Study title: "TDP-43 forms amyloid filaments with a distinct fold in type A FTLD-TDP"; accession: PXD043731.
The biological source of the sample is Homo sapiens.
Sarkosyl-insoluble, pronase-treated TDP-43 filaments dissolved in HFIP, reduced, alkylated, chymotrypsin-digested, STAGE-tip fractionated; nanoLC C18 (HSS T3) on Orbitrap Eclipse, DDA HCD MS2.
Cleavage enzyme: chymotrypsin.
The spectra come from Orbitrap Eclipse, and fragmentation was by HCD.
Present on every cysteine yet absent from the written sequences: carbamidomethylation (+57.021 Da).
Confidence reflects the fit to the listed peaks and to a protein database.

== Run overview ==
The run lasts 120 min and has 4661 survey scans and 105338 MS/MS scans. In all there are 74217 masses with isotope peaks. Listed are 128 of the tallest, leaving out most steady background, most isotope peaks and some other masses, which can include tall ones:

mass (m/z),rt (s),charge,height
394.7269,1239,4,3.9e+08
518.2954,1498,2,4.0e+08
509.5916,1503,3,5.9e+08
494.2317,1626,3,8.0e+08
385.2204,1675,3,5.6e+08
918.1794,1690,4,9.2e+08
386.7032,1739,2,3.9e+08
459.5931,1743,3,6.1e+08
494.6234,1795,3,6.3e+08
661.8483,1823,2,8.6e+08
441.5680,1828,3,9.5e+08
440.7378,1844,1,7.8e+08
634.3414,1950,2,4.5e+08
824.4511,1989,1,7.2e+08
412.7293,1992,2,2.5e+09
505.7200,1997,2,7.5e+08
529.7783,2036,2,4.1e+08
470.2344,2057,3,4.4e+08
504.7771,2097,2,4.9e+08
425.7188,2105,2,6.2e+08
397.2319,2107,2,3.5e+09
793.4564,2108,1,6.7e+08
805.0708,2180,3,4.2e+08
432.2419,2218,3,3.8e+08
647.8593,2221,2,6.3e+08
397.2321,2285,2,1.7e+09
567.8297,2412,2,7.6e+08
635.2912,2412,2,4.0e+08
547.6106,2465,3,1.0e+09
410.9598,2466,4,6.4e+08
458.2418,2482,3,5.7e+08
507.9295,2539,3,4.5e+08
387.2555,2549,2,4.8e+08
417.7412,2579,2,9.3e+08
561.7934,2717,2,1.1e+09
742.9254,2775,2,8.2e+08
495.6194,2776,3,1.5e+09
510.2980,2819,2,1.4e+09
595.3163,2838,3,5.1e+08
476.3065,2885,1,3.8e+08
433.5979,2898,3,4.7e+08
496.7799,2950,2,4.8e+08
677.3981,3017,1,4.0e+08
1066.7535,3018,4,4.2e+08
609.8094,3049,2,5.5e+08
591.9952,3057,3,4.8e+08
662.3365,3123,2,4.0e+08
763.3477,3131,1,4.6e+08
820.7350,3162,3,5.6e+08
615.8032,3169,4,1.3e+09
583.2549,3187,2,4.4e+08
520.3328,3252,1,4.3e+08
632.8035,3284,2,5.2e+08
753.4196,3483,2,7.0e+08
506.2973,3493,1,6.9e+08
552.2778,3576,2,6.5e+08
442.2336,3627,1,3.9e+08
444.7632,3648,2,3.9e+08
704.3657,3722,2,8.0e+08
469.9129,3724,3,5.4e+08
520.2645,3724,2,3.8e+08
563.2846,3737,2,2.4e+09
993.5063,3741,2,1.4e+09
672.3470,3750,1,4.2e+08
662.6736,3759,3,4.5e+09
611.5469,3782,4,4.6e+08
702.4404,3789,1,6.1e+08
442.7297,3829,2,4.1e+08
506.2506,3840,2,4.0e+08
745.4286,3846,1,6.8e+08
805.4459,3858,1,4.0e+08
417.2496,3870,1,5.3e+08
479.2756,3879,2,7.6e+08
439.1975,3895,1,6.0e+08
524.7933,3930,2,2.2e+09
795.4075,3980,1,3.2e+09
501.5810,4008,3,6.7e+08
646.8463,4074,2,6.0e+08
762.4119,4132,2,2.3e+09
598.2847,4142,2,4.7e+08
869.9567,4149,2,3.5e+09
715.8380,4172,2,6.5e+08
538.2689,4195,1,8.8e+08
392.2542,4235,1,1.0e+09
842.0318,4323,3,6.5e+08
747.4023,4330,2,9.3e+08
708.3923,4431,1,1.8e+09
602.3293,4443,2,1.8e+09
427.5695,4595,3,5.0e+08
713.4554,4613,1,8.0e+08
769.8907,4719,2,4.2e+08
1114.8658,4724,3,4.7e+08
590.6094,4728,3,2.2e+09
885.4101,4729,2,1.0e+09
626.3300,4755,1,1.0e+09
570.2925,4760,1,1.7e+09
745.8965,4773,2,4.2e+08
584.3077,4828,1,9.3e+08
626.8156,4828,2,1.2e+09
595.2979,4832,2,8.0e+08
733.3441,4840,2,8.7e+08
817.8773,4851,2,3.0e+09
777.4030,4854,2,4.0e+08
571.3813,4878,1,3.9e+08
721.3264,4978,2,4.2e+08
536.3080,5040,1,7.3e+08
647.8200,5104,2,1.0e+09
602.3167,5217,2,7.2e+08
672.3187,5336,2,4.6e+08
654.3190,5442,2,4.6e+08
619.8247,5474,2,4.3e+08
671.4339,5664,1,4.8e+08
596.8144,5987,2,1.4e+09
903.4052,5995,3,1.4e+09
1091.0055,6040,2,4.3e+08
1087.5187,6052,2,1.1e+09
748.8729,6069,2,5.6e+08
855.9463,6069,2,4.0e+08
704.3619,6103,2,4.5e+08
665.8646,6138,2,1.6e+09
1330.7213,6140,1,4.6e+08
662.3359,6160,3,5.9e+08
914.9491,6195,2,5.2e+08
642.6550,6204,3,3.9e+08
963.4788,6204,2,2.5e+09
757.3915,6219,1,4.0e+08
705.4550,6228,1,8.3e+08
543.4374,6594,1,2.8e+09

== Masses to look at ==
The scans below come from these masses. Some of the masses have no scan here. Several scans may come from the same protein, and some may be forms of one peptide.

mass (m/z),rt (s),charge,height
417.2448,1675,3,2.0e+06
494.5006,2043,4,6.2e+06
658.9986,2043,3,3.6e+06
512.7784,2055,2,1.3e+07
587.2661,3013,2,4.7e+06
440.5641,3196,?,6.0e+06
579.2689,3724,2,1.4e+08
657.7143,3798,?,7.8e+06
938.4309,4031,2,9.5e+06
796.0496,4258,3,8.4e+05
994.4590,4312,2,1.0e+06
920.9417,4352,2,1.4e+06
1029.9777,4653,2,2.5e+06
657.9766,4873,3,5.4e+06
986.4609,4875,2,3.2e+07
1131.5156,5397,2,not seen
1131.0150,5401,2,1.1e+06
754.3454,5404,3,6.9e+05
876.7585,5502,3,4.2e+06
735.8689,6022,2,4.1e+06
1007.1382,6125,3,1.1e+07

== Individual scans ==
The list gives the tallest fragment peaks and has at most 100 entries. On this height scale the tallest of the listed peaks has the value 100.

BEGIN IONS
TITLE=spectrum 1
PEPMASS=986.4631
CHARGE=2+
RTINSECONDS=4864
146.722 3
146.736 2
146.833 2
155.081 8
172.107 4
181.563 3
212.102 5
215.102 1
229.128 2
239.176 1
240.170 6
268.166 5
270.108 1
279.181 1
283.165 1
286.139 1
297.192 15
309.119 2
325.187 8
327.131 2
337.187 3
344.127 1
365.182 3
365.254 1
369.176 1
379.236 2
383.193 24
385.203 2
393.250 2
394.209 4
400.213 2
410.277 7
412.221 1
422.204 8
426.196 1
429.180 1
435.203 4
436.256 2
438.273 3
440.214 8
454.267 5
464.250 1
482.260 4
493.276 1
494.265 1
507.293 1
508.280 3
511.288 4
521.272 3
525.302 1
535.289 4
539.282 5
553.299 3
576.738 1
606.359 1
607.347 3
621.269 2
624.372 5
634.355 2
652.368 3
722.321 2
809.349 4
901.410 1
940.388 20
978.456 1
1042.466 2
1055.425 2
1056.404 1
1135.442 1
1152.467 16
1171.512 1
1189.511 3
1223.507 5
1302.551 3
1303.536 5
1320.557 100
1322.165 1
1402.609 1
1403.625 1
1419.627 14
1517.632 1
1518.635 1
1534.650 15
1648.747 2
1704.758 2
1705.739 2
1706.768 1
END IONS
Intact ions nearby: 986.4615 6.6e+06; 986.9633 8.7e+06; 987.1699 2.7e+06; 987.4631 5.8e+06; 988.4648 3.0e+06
Match: IGPGIDVPAPDMSTGEREM
Conf.: 0.99
Interpreted peaks: GP internal at 155.081 | GPG internal at 212.102 | DV internal at 215.102 | a3 at 240.170 | b3 at 268.166 | GID internal at 286.139 | a4 at 297.192 | b4 at 325.187 | PDM internal at 344.127 | PGID internal at 383.193 | a5 at 410.277 | y3 at 435.203 | b5 at 438.273 | PGIDV internal at 482.260 | a6 at 525.302 | b6-H2O at 535.289 | b6 at 553.299 | y10++ at 576.738 | y5 at 621.269 | a7 at 624.372 | b7-H2O at 634.355 | b7 at 652.368 | y6 at 722.321 | y7 at 809.349 | y17++ at 901.410 | y8 at 940.388 | y9 at 1055.425 | y10-NH3 at 1135.442 | y10 at 1152.467 | y11 at 1223.507 | y12-H2O at 1302.551 | y12-NH3 at 1303.536 | y12 at 1320.557 | y13-NH3 at 1402.609 | y13 at 1419.627 | y14-NH3 at 1517.632 | y14-NH3 isotope at 1518.635 | y14 at 1534.650 | y16 at 1704.758

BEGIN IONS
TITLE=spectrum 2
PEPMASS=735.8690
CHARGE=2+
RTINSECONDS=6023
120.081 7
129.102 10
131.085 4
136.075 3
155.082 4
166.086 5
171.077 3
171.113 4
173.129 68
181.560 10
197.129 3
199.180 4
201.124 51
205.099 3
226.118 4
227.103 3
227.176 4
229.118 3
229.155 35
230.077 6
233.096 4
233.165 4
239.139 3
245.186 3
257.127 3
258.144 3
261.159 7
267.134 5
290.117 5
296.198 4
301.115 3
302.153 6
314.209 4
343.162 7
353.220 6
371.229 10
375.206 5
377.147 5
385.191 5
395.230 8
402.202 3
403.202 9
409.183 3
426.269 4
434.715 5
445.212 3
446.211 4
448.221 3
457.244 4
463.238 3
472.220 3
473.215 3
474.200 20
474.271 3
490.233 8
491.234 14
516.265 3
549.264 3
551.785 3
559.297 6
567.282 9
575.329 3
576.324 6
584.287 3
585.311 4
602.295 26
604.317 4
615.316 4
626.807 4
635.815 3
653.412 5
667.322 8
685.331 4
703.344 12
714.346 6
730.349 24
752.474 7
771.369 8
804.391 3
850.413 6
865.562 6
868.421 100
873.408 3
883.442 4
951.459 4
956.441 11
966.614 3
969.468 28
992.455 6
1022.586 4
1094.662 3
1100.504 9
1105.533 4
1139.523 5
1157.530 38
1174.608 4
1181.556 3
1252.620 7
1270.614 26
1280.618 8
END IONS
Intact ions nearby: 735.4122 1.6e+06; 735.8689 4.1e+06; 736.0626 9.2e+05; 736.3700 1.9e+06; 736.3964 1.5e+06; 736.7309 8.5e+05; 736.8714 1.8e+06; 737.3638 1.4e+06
Match: SILGMTPGFGDKTF
Conf.: 0.99
Interpreted peaks: immonium F at 120.081 | PG internal at 155.082 | y1 at 166.086 | LG internal at 171.113 | a2 at 173.129 | IL-CO internal at 199.180 | b2 at 201.124 | GF internal at 205.099 | IL internal at 227.176 | MT internal at 233.096 | y2 at 267.134 | GMT internal at 290.117 | b3-H2O at 296.198 | LGM internal at 302.153 | b3 at 314.209 | b4-H2O at 353.220 | b4 at 371.229 | GFGD internal at 377.147 | y3 at 395.230 | GDKT internal at 402.202 | LGMT internal at 403.202 | y8++ at 434.715 | FGDK internal at 448.221 | PGFGD internal at 474.200 | y5-H2O at 549.264 | y5 at 567.282 | b6-H2O at 585.311 | PGFGDK internal at 602.295 | y12-H2O++ at 626.807 | y12++ at 635.815 | y6 at 714.346 | y7 at 771.369 | y8-H2O at 850.413 | y8 at 868.421 | y9-H2O at 951.459 | y9 at 969.468 | y10 at 1100.504 | y11-H2O at 1139.523 | y11 at 1157.530 | y12 at 1270.614

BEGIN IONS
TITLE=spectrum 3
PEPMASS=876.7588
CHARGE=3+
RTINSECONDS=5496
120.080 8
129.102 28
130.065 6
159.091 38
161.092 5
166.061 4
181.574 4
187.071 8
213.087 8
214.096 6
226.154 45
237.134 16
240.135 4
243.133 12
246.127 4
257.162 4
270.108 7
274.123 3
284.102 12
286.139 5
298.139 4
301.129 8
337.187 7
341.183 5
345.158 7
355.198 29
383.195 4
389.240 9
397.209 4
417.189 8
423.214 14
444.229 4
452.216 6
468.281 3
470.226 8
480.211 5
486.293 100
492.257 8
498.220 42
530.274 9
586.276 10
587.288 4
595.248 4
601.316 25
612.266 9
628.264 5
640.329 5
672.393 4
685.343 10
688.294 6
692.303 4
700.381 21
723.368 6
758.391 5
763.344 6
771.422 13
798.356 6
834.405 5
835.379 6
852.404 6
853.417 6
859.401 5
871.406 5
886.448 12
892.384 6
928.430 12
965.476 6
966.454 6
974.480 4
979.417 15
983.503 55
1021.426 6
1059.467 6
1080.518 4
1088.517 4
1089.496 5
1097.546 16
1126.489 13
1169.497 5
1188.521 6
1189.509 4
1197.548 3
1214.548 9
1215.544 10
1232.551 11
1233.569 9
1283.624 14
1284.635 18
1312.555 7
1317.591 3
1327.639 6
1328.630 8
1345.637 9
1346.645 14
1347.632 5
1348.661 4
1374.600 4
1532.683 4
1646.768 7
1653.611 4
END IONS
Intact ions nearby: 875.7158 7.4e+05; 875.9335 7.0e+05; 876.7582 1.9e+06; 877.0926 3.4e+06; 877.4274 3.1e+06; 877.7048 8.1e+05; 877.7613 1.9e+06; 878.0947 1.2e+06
Match: GAKCIAVGESDGSIWNPDGIDPKEL
Conf.: 0.99
Interpreted peaks: b3-H2O++ at 120.080 | immonium W at 159.091 | GE internal at 187.071 | PD internal at 213.087 | PK internal at 226.154 | b3-NH3 at 240.135 | y2-H2O at 243.133 | CI-CO internal at 246.127 | b3 at 257.162 | PDG internal at 270.108 | CI internal at 274.123 | VGE internal at 286.139 | WN internal at 301.129 | PKE-H2O internal at 337.187 | DPK internal at 341.183 | CIA internal at 345.158 | PKE internal at 355.198 | PDGI internal at 383.195 | y3 at 389.240 | b4 at 417.189 | CIAV internal at 444.229 | y4-H2O at 468.281 | DPKE internal at 470.226 | y4 at 486.293 | y9++ at 492.257 | PDGID internal at 498.220 | b5 at 530.274 | b6 at 601.316 | b7 at 700.381 | y7 at 771.422 | b9 at 886.448 | y9 at 983.503 | y10-NH3 at 1080.518 | b11 at 1088.517 | y10 at 1097.546 | b13-H2O at 1214.548 | b13-NH3 at 1215.544 | b13 at 1232.551 | y11 at 1283.624 | y11 isotope at 1284.635 | b14-H2O at 1327.639 | b14-NH3 at 1328.630 | b14 at 1345.637 | b14 isotope at 1346.645

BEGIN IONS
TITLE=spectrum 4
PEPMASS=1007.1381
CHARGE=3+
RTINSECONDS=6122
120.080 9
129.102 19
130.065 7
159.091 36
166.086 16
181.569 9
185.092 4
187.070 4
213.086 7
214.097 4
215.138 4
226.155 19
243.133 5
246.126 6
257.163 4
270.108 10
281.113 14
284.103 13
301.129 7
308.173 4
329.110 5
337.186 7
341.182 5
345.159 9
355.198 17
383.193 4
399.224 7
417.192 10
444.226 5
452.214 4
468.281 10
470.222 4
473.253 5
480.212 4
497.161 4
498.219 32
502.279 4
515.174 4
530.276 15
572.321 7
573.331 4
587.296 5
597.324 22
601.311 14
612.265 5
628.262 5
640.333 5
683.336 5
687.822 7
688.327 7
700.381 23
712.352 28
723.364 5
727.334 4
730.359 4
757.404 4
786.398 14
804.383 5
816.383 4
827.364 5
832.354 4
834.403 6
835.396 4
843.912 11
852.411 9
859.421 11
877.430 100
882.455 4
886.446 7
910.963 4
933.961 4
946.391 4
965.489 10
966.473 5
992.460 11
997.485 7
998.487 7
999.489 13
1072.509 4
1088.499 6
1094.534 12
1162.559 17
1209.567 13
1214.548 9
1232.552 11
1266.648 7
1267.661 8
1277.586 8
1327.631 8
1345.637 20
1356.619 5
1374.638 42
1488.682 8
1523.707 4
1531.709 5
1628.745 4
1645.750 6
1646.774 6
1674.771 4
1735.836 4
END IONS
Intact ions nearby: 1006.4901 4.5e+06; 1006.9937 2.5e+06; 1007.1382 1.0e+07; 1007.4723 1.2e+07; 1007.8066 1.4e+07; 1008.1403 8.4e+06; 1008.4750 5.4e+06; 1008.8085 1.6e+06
Relative to scan 3, this peptide measures about 391.14 Da heavier. The peaks in common include that scan's b4, b5, b6, b7, b9, b11, b13 and b14. Moved by the same mass, divided by the ion's charge: scan 3's y4 to 877.430 (y7 here), y7 to 1162.559 (y10 here), y9 to 1374.638 (y12 here), y9++ to 687.822 (y12++ here), y10 to 1488.682 (y13 here).
Match: GAKCIAVGESDGSIWNPDGIDPKELEDF
Conf.: 0.99
Interpreted peaks: b3-H2O++ at 120.080 | immonium W at 159.091 | y1 at 166.086 | PD-CO internal at 185.092 | GE internal at 187.070 | PD internal at 213.086 | EL-CO internal at 215.138 | PK internal at 226.155 | EL internal at 243.133 | b3 at 257.163 | PDG internal at 270.108 | y2 at 281.113 | WN internal at 301.129 | PKE-H2O internal at 337.186 | DPK internal at 341.182 | CIA internal at 345.159 | PKE internal at 355.198 | PDGI internal at 383.193 | b4 at 417.192 | CIAV internal at 444.226 | PKEL internal at 468.281 | DPKE internal at 470.222 | AKCI internal at 473.253 | PDGID internal at 498.219 | a5 at 502.279 | b5 at 530.276 | PKELE internal at 597.324 | b6 at 601.311 | y12++ at 687.822 | y12++ isotope at 688.327 | b7 at 700.381 | PKELED internal at 712.352 | b8 at 757.404 | y7-H2O at 859.421 | y7 at 877.430 | b9 at 886.446 | y8 at 992.460 | b11 at 1088.499 | y10 at 1162.559 | b13-H2O at 1214.548 | b13 at 1232.552 | y11 at 1277.586 | b14-H2O at 1327.631 | b14 at 1345.637 | y12-H2O at 1356.619 | y12 at 1374.638 | y13 at 1488.682 | b15 at 1531.709 | b16-NH3 at 1628.745 | b16 at 1645.750 | y14 at 1674.771

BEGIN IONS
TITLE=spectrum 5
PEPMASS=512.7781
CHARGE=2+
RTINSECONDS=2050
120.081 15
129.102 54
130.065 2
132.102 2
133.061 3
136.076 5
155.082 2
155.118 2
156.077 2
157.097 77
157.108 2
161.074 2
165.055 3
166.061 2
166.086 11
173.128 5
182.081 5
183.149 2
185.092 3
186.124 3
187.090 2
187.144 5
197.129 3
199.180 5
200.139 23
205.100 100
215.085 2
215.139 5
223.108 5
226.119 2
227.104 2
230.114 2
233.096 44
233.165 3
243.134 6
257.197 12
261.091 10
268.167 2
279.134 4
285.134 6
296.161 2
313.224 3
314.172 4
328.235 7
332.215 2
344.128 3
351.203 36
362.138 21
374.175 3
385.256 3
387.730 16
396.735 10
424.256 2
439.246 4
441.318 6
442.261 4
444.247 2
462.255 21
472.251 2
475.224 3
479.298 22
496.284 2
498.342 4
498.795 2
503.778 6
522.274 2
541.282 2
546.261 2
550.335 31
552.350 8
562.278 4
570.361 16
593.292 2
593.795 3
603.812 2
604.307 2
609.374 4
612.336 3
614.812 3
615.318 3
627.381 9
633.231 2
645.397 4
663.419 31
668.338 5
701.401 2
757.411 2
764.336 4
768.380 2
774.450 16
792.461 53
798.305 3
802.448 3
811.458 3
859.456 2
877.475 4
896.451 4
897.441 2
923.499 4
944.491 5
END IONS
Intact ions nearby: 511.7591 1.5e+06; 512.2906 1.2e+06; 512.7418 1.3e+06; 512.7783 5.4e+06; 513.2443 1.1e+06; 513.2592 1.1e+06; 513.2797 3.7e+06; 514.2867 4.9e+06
Match: TMELAKKGF
Conf.: 0.99
Interpreted peaks: immonium F at 120.081 | y1 at 166.086 | KG internal at 186.124 | AK internal at 200.139 | a2 at 205.100 | b2-H2O at 215.085 | EL-CO internal at 215.139 | y2 at 223.108 | b2 at 233.096 | EL internal at 243.134 | KK internal at 257.197 | ME internal at 261.091 | ELA-H2O internal at 296.161 | LAK internal at 313.224 | ELA internal at 314.172 | AKK internal at 328.235 | y6++ at 332.215 | b3-H2O at 344.128 | y3 at 351.203 | b3 at 362.138 | MEL internal at 374.175 | AKKG internal at 385.256 | y7-H2O++ at 387.730 | y7++ at 396.735 | LAKK internal at 441.318 | y8++ at 462.255 | b4 at 475.224 | y4 at 479.298 | p-H2O++ at 503.778 | b5 at 546.261 | y5 at 550.335 | y6 at 663.419 | y7-H2O at 774.450 | y7 at 792.461 | b7 at 802.448 | y8 at 923.499

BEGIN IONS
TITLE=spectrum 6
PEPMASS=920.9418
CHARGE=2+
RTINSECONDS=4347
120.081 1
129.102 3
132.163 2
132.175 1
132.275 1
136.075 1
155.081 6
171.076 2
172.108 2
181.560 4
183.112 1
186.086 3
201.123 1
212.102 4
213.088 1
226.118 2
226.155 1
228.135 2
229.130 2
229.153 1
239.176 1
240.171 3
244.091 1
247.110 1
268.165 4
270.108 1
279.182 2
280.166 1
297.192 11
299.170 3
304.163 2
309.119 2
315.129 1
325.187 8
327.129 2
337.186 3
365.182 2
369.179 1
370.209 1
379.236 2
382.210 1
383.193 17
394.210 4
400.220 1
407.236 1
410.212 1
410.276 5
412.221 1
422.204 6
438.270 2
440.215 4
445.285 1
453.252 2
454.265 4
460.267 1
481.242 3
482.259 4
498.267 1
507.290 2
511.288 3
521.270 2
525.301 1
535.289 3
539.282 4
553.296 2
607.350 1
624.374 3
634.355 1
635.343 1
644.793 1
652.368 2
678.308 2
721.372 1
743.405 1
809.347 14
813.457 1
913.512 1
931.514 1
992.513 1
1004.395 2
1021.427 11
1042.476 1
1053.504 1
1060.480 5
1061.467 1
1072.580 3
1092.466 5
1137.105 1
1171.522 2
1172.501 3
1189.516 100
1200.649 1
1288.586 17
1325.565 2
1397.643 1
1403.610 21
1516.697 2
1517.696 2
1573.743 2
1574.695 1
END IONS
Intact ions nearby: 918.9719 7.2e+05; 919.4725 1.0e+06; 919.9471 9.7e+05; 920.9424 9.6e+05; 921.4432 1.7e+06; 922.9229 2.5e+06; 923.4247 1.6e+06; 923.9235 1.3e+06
Compared with scan 1, the neutral mass is about 131.04 Da lighter. Shared peaks include that scan's b3, b4, b5, b6 and b7. Moved by the same mass: that scan's y3 to 304.163 (y2 here), y7 to 678.308 (y6 here), y8 to 809.347 (y7 here), y10 to 1021.427 (y9 here), y11 to 1092.466 (y10 here).
Match: IGPGIDVPAPDMSTGERE
Conf.: 0.99
Interpreted peaks: GP internal at 155.081 | GPG internal at 212.102 | PD internal at 213.088 | a3 at 240.171 | b3 at 268.165 | a4 at 297.192 | y2 at 304.163 | b4 at 325.187 | PGID internal at 383.193 | a5 at 410.276 | b5 at 438.270 | PGIDV internal at 482.259 | a6 at 525.301 | b6-H2O at 535.289 | b6 at 553.296 | a7 at 624.374 | b7-H2O at 634.355 | y12++ at 644.793 | b7 at 652.368 | y6 at 678.308 | y7 at 809.347 | y9-NH3 at 1004.395 | y9 at 1021.427 | y10 at 1092.466 | y11-NH3 at 1172.501 | y11 at 1189.516 | y12 at 1288.586 | y13 at 1403.610 | y14 at 1516.697 | y14 isotope at 1517.696

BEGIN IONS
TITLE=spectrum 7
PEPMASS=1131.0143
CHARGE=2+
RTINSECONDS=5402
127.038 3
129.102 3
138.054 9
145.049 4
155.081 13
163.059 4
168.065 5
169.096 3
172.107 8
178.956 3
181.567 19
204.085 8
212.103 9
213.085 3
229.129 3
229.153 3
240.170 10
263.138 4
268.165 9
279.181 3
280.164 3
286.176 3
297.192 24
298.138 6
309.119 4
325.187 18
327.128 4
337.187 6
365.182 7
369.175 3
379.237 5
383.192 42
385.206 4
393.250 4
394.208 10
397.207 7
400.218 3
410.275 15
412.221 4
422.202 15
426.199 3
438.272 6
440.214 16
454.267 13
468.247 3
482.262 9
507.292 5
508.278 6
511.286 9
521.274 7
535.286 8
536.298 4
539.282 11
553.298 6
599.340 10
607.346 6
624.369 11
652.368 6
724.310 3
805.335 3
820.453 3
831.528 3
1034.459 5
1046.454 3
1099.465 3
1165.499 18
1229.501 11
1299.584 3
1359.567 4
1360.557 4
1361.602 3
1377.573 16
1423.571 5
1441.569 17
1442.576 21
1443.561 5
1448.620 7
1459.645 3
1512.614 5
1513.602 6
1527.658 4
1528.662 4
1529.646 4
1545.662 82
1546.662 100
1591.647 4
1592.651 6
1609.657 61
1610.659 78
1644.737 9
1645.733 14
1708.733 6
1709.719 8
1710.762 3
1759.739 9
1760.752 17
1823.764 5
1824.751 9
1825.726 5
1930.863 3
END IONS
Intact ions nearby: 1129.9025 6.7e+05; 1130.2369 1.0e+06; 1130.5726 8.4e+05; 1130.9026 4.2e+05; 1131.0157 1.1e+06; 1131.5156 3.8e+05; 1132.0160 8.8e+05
Relative to scan 1, this peptide measures about 289.10 Da heavier. The peaks in common include scan 1's b3, b4, b5, b6 and b7. Shifted by that mass: scan 1's y3 to 724.310 (y5 here), y8 to 1229.501 (y10 here), y10 to 1441.569 (y12 here), y11 to 1512.614 (y13 here), y12 to 1609.657 (y14 here).
Match: IGPGIDVPAPDMSTGEREM[Oxidation]SW
Conf.: 0.85
Next best: IGPGIDVPAPDM[Oxidation]STGEREMSW, probability 0.05
Same sequence; the site is what is uncertain.
Interpreted peaks, assuming the first: a3 at 240.170 | b3 at 268.165 | a4 at 297.192 | b4 at 325.187 | a5 at 410.275 | b5 at 438.272 | b6-H2O at 535.286 | b6 at 553.298 | a7 at 624.369 | b7 at 652.368 | y5 at 724.310 | y14++ at 805.335 | b9 at 820.453 | y9-CH4SO at 1034.459 | y10-CH4SO at 1165.499 | y10 at 1229.501 | y12-CH4SO at 1377.573 | y12-H2O at 1423.571 | y12 at 1441.569 | y12 isotope at 1442.576 | y13-CH4SO at 1448.620 | y13 at 1512.614 | y14-CH4SO at 1545.662 | y14-CH4SO isotope at 1546.662 | y14-H2O at 1591.647 | y14-NH3 at 1592.651 | y14 at 1609.657 | y14 isotope at 1610.659 | y15-CH4SO at 1644.737 | y15-CH4SO isotope at 1645.733 | y15 at 1708.733 | y16 at 1823.764

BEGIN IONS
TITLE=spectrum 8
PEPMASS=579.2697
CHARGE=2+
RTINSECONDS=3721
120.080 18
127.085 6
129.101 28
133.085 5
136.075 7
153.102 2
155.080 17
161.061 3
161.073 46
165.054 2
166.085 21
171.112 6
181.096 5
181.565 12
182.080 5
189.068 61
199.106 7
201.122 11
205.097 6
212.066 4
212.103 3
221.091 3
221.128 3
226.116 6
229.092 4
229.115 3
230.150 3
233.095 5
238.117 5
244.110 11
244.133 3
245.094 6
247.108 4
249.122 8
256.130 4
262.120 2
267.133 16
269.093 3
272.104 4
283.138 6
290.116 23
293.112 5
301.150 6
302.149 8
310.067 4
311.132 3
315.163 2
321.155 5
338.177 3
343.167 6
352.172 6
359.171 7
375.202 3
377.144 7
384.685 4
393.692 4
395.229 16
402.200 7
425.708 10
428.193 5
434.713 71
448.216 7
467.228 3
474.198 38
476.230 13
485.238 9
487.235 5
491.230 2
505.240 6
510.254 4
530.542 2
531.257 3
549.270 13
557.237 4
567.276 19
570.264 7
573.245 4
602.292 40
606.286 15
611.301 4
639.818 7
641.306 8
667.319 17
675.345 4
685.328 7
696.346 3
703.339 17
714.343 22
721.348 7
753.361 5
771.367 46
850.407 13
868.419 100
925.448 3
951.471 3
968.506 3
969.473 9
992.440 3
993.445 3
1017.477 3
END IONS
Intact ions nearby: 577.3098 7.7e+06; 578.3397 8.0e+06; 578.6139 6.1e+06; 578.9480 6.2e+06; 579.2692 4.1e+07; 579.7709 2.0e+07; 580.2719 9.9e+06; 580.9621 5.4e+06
Against scan 2, this peptide measures about 313.20 Da lighter. Recurring here: that scan's y2, y3, y5, y6, y7, y8, y8++ and y9.
Match: GMTPGFGDKTF
Conf.: 0.99
Interpreted peaks: immonium F at 120.080 | PG-CO internal at 127.085 | PG internal at 155.080 | a2 at 161.073 | y1 at 166.085 | TP-CO internal at 171.112 | TP-H2O internal at 181.096 | b2 at 189.068 | TP internal at 199.106 | GF internal at 205.097 | KT internal at 230.150 | MT internal at 233.095 | TPG-H2O internal at 238.117 | y2-H2O at 249.122 | TPG internal at 256.130 | a3 at 262.120 | y2 at 267.133 | b3-H2O at 272.104 | b3 at 290.116 | GDK internal at 301.150 | PGF internal at 302.149 | PGFG internal at 359.171 | GFGD internal at 377.144 | y3 at 395.229 | GDKT internal at 402.200 | y8-H2O++ at 425.708 | y8++ at 434.713 | FGDK internal at 448.216 | PGFGD internal at 474.198 | y9-H2O++ at 476.230 | y9++ at 485.238 | y4 at 510.254 | y5-H2O at 549.270 | y5 at 567.276 | p-H2O++ at 570.264 | b6-H2O at 573.245 | PGFGDK internal at 602.292 | y6 at 714.343 | y7-H2O at 753.361 | y7 at 771.367 | y8-H2O at 850.407 | y8 at 868.419 | y9 at 969.473 | b10 at 992.440

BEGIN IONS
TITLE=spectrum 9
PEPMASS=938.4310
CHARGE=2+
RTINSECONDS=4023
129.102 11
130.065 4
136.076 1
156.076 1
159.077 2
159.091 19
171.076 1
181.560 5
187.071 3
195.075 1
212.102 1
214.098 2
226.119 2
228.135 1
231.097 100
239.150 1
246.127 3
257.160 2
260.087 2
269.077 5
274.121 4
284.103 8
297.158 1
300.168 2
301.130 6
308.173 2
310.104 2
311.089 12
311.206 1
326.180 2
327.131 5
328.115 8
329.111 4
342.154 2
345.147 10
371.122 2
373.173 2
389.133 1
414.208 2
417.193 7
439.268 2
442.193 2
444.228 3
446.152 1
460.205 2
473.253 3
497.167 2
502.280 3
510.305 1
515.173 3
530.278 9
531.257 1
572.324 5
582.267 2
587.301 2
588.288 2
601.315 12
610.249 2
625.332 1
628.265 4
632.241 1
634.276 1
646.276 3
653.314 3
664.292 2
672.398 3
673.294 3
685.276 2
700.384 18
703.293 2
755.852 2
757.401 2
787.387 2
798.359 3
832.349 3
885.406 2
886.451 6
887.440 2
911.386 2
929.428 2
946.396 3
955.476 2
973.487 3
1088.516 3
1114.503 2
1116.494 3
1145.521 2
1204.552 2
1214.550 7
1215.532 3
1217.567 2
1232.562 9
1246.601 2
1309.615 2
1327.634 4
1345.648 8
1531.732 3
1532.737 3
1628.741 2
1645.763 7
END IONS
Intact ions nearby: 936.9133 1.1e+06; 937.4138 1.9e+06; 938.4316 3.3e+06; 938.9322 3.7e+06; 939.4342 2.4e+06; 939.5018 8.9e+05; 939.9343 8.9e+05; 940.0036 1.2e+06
Against scan 3, this peptide measures about 752.41 Da lighter. Recurring here: that scan's b4, b5, b6, b7, b9, b11, b13 and b14. Moved by the same mass: that scan's y9 to 231.097 (y2 here).
Match: GAKCIAVGESDGSIWNPD
Conf.: 0.99
Interpreted peaks: GE-CO internal at 159.077 | immonium W at 159.091 | GE internal at 187.071 | NP internal at 212.102 | AVG internal at 228.135 | y2 at 231.097 | b3-H2O at 239.150 | CI-CO internal at 246.127 | b3 at 257.160 | SDG internal at 260.087 | CI internal at 274.121 | WN internal at 301.130 | y3-H2O at 327.131 | y3-NH3 at 328.115 | VGES internal at 373.173 | GESD internal at 389.133 | b4 at 417.193 | CIAV internal at 444.228 | AKCI internal at 473.253 | a5 at 502.280 | b5 at 530.278 | b6 at 601.315 | b7 at 700.384 | b8 at 757.401 | b9 at 886.451 | p-H2O++ at 929.428 | b10-H2O at 955.476 | b10 at 973.487 | b11 at 1088.516 | b12 at 1145.521 | b13-H2O at 1214.550 | b13-NH3 at 1215.532 | b13 at 1232.562 | b14-H2O at 1327.634 | b14 at 1345.648 | b15 at 1531.732 | b15 isotope at 1532.737 | b16-NH3 at 1628.741 | b16 at 1645.763

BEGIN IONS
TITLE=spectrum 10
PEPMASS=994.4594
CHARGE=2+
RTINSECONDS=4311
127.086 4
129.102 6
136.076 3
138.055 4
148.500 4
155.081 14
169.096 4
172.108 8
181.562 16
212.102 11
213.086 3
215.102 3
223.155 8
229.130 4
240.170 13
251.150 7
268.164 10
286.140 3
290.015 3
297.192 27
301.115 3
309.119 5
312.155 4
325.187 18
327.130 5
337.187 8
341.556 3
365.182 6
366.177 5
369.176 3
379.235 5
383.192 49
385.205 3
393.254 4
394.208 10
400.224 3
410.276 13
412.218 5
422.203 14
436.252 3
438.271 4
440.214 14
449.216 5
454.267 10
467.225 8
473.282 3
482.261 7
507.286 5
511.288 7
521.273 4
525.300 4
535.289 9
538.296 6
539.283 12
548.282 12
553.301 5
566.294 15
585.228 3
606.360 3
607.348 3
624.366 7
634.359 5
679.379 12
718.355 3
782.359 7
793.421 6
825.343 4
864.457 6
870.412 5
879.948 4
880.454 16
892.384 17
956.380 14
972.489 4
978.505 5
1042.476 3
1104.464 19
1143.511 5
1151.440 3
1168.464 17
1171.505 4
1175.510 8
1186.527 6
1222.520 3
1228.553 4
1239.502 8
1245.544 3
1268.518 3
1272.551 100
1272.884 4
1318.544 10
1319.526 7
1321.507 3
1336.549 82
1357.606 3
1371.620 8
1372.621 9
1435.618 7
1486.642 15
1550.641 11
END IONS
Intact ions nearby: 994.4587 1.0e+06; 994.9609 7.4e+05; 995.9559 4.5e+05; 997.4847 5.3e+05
Against scan 1, this peptide measures about 15.99 Da heavier. The peaks in common include scan 1's b3, b4, b5 and b6. Moved by the same mass: scan 1's y8 to 956.380, y10 to 1168.464, y11 to 1239.502, y12 to 1336.549, y13 to 1435.618.
Match: IGPGIDVPAPDM[Oxidation]STGEREM
Conf.: 0.70
Next best: IGPGIDVPAPDMSTGEREM[Oxidation], probability 0.20
Same sequence; the site is what is uncertain.
Interpreted peaks, assuming the first: GPG internal at 212.102 | a3 at 240.170 | b3 at 268.164 | GID internal at 286.140 | a4 at 297.192 | DVP internal at 312.155 | b4 at 325.187 | PGID internal at 383.192 | GIDV internal at 385.205 | a5 at 410.276 | b5 at 438.271 | PGIDV internal at 482.261 | a6 at 525.300 | b6-H2O at 535.289 | b6 at 553.301 | b7-H2O at 634.359 | y8-CH4SO at 892.384 | y8 at 956.380 | y10-CH4SO at 1104.464 | y10-NH3 at 1151.440 | y10 at 1168.464 | y11 at 1239.502 | y12-CH4SO at 1272.551 | y12-H2O at 1318.544 | y12-NH3 at 1319.526 | y12 at 1336.549 | y13-CH4SO at 1371.620 | y13-CH4SO isotope at 1372.621 | y13 at 1435.618 | y14-CH4SO at 1486.642 | y14 at 1550.641

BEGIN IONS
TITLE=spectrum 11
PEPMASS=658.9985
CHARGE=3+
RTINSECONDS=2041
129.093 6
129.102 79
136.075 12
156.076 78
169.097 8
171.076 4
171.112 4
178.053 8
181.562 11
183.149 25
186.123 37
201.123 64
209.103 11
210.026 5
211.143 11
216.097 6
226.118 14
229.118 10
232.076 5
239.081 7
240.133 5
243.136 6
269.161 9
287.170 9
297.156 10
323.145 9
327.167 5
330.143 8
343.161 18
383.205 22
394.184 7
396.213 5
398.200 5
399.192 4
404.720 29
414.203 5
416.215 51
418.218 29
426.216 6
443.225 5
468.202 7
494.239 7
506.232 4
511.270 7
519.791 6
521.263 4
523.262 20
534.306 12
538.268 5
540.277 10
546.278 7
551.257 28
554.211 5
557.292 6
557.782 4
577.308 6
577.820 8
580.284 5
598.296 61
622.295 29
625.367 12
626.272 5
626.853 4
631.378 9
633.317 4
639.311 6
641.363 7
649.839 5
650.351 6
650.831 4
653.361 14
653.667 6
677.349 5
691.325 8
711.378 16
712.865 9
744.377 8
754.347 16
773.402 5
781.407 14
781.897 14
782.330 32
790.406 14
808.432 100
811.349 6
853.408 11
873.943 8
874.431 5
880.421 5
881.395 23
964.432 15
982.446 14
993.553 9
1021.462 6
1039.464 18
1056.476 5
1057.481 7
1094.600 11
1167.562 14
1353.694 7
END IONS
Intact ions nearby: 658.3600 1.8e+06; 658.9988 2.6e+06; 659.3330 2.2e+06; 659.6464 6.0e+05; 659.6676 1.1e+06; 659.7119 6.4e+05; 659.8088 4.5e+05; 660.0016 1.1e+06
Match: DINAHACVTGKPISQGGIH
Conf.: 0.99
Interpreted peaks: y1 at 156.076 | GI internal at 171.112 | PI-CO internal at 183.149 | GK internal at 186.123 | a2 at 201.123 | AH internal at 209.103 | PI internal at 211.143 | SQ internal at 216.097 | b2 at 229.118 | AC internal at 232.076 | y2 at 269.161 | TGK internal at 287.170 | NAH internal at 323.145 | SQGG internal at 330.143 | b3 at 343.161 | y4 at 383.205 | NAHA internal at 394.184 | y8-NH3++ at 396.213 | y8++ at 404.720 | b4 at 414.203 | HACV internal at 468.202 | y5-NH3 at 494.239 | y5 at 511.270 | a5 at 523.262 | PISQGG internal at 540.277 | b5 at 551.257 | y6-H2O at 580.284 | y6 at 598.296 | b6 at 622.295 | y13++ at 677.349 | y7 at 711.378 | y14++ at 712.865 | y15++ at 781.407 | b7 at 782.330 | y8 at 808.432 | y17++ at 873.943 | b8 at 881.395 | b9-H2O at 964.432 | b9 at 982.446 | y10 at 993.553 | b10-H2O at 1021.462 | b10 at 1039.464 | y11 at 1094.600 | b11 at 1167.562 | y13 at 1353.694

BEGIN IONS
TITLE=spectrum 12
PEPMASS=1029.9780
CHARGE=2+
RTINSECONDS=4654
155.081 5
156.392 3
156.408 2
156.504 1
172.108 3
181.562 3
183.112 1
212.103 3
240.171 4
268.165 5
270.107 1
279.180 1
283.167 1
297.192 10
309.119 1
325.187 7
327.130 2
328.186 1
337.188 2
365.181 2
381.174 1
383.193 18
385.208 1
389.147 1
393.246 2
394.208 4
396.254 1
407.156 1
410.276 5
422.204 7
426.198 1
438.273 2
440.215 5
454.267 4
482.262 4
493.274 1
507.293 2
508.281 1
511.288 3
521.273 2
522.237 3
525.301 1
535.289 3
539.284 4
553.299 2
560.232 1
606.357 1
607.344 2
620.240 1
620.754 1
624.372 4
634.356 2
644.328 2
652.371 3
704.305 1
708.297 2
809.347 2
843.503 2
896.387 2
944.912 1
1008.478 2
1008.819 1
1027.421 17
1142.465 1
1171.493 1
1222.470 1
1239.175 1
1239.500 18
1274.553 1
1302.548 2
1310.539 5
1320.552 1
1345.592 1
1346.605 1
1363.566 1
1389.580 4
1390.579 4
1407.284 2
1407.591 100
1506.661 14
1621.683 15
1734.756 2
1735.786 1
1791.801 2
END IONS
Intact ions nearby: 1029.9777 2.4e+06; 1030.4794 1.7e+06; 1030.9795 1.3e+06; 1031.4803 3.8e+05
Relative to scan 1, this peptide measures about 87.03 Da heavier. The peaks in common include scan 1's b3, b4, b5, b6 and b7. Shifted by that mass: that scan's y3 to 522.237 (y4 here), y5 to 708.297 (y6 here), y6 to 809.347 (y7 here), y7 to 896.387 (y8 here), y8 to 1027.421 (y9 here).
Match: IGPGIDVPAPDMSTGEREMS
Conf.: 0.99
Interpreted peaks: GP internal at 155.081 | GPG internal at 212.103 | a3 at 240.171 | b3 at 268.165 | a4 at 297.192 | b4 at 325.187 | IDV internal at 328.186 | PGID internal at 383.193 | GIDV internal at 385.208 | a5 at 410.276 | b5 at 438.273 | PGIDV internal at 482.262 | y4 at 522.237 | a6 at 525.301 | b6-H2O at 535.289 | b6 at 553.299 | a7 at 624.372 | b7-H2O at 634.356 | b7 at 652.371 | y13++ at 704.305 | y6 at 708.297 | y7 at 809.347 | y8 at 896.387 | y18++ at 944.912 | y9 at 1027.421 | y10 at 1142.465 | y11-NH3 at 1222.470 | y11 at 1239.500 | y12 at 1310.539 | y13-H2O at 1389.580 | y13-NH3 at 1390.579 | y13 at 1407.591 | y14 at 1506.661 | y15 at 1621.683 | y16 at 1734.756 | y17 at 1791.801

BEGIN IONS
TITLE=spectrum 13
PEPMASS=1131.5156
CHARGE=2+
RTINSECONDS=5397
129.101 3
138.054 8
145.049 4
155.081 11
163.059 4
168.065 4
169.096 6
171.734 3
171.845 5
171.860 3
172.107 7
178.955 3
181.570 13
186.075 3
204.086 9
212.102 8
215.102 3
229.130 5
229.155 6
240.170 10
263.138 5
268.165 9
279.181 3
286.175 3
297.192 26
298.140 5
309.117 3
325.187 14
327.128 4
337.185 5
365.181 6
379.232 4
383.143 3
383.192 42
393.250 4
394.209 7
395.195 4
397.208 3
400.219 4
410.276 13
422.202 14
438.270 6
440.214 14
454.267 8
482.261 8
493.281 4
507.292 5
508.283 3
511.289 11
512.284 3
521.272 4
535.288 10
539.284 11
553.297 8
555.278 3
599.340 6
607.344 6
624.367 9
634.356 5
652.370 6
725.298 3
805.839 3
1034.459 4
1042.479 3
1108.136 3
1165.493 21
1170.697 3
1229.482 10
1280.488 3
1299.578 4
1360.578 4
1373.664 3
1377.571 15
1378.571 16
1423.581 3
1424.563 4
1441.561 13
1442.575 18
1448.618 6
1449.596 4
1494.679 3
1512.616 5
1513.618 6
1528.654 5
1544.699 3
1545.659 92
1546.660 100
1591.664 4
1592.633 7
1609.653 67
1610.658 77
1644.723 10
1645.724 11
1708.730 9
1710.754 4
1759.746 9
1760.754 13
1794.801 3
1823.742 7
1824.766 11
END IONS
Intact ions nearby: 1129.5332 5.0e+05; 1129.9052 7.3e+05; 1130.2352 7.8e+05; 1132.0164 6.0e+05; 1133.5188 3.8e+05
Match: IGPGIDVPAPDM[Oxidation]STGEREMSW picked at isotope +1
Conf.: 0.45
Next best: IGPGIDVPAPDMSTGEREM[Oxidation]SW picked at isotope +1, probability 0.40
Same sequence; the site is what is uncertain.
Interpreted peaks, assuming the first: a3 at 240.170 | b3 at 268.165 | a4 at 297.192 | b4 at 325.187 | a5 at 410.276 | b5 at 438.270 | b6-H2O at 535.288 | b6 at 553.297 | a7 at 624.367 | b7-H2O at 634.356 | b7 at 652.370 | y10-CH4SO at 1165.493 | y10 at 1229.482 | y12-CH4SO at 1377.571 | y12-CH4SO isotope at 1378.571 | y12-H2O at 1423.581 | y12-NH3 at 1424.563 | y12 at 1441.561 | y12 isotope at 1442.575 | y13 at 1512.616 | y13 isotope at 1513.618 | y14-CH4SO at 1545.659 | y14-CH4SO isotope at 1546.660 | y14-H2O at 1591.664 | y14-NH3 at 1592.633 | y14 at 1609.653 | y14 isotope at 1610.658 | y15-CH4SO at 1644.723 | y15-CH4SO isotope at 1645.724 | y15 at 1708.730 | y16-CH4SO at 1759.746 | y16-CH4SO isotope at 1760.754 | y16 at 1823.742

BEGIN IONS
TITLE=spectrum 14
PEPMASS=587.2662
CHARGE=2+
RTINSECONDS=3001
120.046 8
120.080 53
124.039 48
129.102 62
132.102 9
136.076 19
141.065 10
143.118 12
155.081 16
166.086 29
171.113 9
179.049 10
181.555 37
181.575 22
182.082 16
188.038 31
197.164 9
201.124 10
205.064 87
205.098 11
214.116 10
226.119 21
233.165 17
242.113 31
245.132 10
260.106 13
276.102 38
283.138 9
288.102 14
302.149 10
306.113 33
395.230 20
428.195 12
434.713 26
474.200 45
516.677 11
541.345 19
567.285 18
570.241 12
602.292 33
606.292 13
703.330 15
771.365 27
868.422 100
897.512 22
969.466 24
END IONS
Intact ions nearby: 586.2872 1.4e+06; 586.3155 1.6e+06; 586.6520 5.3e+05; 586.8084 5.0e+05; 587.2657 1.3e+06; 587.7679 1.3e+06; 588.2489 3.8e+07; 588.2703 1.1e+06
Compared with scan 8, this peptide measures about 15.99 Da heavier. The peaks in common include that scan's y1, y3, y5, y7, y8, y8++ and y9. Shifted by that mass: scan 8's b2 to 205.064, b3 to 306.113.
Match: GM[Oxidation]TPGFGDKTF
Conf.: 0.99
Interpreted peaks: immonium F at 120.080 | b2-CH4SO at 141.065 | y1 at 166.086 | b2 at 205.064 | b3-CH4SO at 242.113 | b3-H2O at 288.102 | PGF internal at 302.149 | b3 at 306.113 | y3 at 395.230 | y8++ at 434.713 | PGFGD internal at 474.200 | y5 at 567.285 | PGFGDK internal at 602.292 | y7 at 771.365 | y8 at 868.422 | y9 at 969.466

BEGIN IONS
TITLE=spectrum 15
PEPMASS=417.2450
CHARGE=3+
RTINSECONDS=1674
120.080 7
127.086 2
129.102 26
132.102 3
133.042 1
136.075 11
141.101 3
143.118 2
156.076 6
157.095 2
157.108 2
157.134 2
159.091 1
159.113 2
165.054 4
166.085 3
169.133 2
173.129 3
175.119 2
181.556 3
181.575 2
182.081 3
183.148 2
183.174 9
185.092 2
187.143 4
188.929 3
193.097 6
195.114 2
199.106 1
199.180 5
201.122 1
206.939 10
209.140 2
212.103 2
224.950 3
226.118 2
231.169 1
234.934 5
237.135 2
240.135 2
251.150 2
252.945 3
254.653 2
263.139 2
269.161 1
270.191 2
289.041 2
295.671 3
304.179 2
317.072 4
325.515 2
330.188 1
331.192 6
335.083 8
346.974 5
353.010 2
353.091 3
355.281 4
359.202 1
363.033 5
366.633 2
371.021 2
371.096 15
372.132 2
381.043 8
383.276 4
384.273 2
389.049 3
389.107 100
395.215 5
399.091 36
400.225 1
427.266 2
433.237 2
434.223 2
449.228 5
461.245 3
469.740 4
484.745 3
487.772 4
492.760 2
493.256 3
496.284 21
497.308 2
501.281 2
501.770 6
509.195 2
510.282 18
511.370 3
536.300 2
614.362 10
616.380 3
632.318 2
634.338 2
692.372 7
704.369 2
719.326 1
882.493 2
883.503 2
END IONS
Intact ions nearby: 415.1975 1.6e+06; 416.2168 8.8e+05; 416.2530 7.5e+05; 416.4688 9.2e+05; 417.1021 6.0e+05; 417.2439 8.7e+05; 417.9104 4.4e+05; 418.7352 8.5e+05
Match: RIIKPCNHVL
Conf.: 0.90
Interpreted peaks: b2-NH3++ at 127.086 | y1 at 132.102 | immonium C(cam) at 133.042 | y2 at 231.169 | b2 at 270.191 | a3 at 355.281 | b3 at 383.276 | b7-NH3++ at 433.237 | y7++ at 434.223 | b8-NH3++ at 501.770 | b8++ at 510.282 | b4 at 511.370 | b7 at 882.493 | b7 isotope at 883.503

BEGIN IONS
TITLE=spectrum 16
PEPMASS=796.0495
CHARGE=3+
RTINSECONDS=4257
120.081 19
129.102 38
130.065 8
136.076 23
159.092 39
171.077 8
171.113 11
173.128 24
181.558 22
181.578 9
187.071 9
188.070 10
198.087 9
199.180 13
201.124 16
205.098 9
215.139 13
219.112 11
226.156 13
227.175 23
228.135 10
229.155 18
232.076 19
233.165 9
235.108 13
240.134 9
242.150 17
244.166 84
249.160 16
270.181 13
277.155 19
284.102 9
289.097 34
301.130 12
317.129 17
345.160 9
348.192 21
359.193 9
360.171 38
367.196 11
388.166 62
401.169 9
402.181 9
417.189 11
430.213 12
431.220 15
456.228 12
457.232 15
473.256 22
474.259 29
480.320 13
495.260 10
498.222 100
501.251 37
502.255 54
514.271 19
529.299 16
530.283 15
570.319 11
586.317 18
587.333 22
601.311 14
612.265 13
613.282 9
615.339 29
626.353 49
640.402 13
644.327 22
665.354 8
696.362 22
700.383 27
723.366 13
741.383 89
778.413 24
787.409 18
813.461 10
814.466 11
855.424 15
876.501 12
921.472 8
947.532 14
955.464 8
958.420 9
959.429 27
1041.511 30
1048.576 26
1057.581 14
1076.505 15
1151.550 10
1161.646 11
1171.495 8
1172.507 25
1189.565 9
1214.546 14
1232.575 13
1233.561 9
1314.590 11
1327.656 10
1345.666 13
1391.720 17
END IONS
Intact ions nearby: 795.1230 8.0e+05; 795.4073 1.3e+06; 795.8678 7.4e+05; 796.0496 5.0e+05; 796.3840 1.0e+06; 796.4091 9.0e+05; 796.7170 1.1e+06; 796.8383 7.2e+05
Against scan 3, the neutral mass is about 242.13 Da lighter. Recurring here: that scan's b4, b5, b6, b7, b13 and b14. Shifted by that mass: that scan's y4 to 244.166 (y2 here), y7 to 529.299 (y5 here), y9 to 741.383 (y7 here), y10 to 855.424 (y8 here), y11 to 1041.511 (y9 here).
Match: GAKCIAVGESDGSIWNPDGIDPK
Conf.: 0.99
Interpreted peaks: b3-H2O++ at 120.081 | y1-H2O at 129.102 | immonium W at 159.092 | y2-H2O at 226.156 | AVG internal at 228.135 | b3-NH3 at 240.134 | y2 at 244.166 | CIA internal at 345.160 | y3 at 359.193 | AKC internal at 360.171 | DGID internal at 401.169 | b4 at 417.189 | AKCI internal at 473.256 | PDGID internal at 498.222 | y5 at 529.299 | b5 at 530.283 | b6 at 601.311 | y6 at 644.327 | b7 at 700.383 | y7-H2O at 723.366 | y7 at 741.383 | y8 at 855.424 | b10-H2O at 955.464 | y9 at 1041.511 | b13-H2O at 1214.546 | b13 at 1232.575 | b14-H2O at 1327.656 | b14 at 1345.666

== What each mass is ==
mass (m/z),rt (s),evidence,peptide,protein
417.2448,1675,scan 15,RIIKPCNHVL,GLUD1 (or a close relative)
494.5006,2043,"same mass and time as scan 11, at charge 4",DINAHACVTGKPISQGGIH,GLUD1 (or a close relative)
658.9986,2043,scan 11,DINAHACVTGKPISQGGIH,GLUD1 (or a close relative)
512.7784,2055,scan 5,TMELAKKGF,GLUD1 (or a close relative)
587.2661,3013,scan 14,GM[Oxidation]TPGFGDKTF,GLUD1
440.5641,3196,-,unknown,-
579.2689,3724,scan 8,GMTPGFGDKTF,GLUD1
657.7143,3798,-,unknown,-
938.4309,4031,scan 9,GAKCIAVGESDGSIWNPD,GLUD1 (or a close relative)
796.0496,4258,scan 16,GAKCIAVGESDGSIWNPDGIDPK,GLUD1 (or a close relative)
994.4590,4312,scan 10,IGPGIDVPAPDM[Oxidation]STGEREM (site uncertain),GLUD1
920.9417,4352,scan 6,IGPGIDVPAPDMSTGERE,GLUD1
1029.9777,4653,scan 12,IGPGIDVPAPDMSTGEREMS,GLUD1
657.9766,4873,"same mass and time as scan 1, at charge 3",IGPGIDVPAPDMSTGEREM,GLUD1
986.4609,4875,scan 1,IGPGIDVPAPDMSTGEREM,GLUD1
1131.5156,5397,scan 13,IGPGIDVPAPDM[Oxidation]STGEREMSW picked at isotope +1 (site uncertain),GLUD1
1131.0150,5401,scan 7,IGPGIDVPAPDMSTGEREM[Oxidation]SW (site uncertain),GLUD1
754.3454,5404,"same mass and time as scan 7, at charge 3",IGPGIDVPAPDMSTGEREM[Oxidation]SW (site uncertain),GLUD1
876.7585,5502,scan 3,GAKCIAVGESDGSIWNPDGIDPKEL,GLUD1 (or a close relative)
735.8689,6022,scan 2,SILGMTPGFGDKTF,GLUD1
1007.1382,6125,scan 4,GAKCIAVGESDGSIWNPDGIDPKELEDF,GLUD1 (or a close relative)

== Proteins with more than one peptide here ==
- Scans 1, 2, 3, 4, 5, 6, 7, 8, 9, 10, 11, 12, 13, 14, 15 and 16: 13 peptides of Glutamate dehydrogenase 1, mitochondrial (GLUD1, P00367). These scans cover residues 107-116, 206-235, 248-266, 291-304 and 324-351 of its 558 residues. 7 of the peptides could also come from a close relative.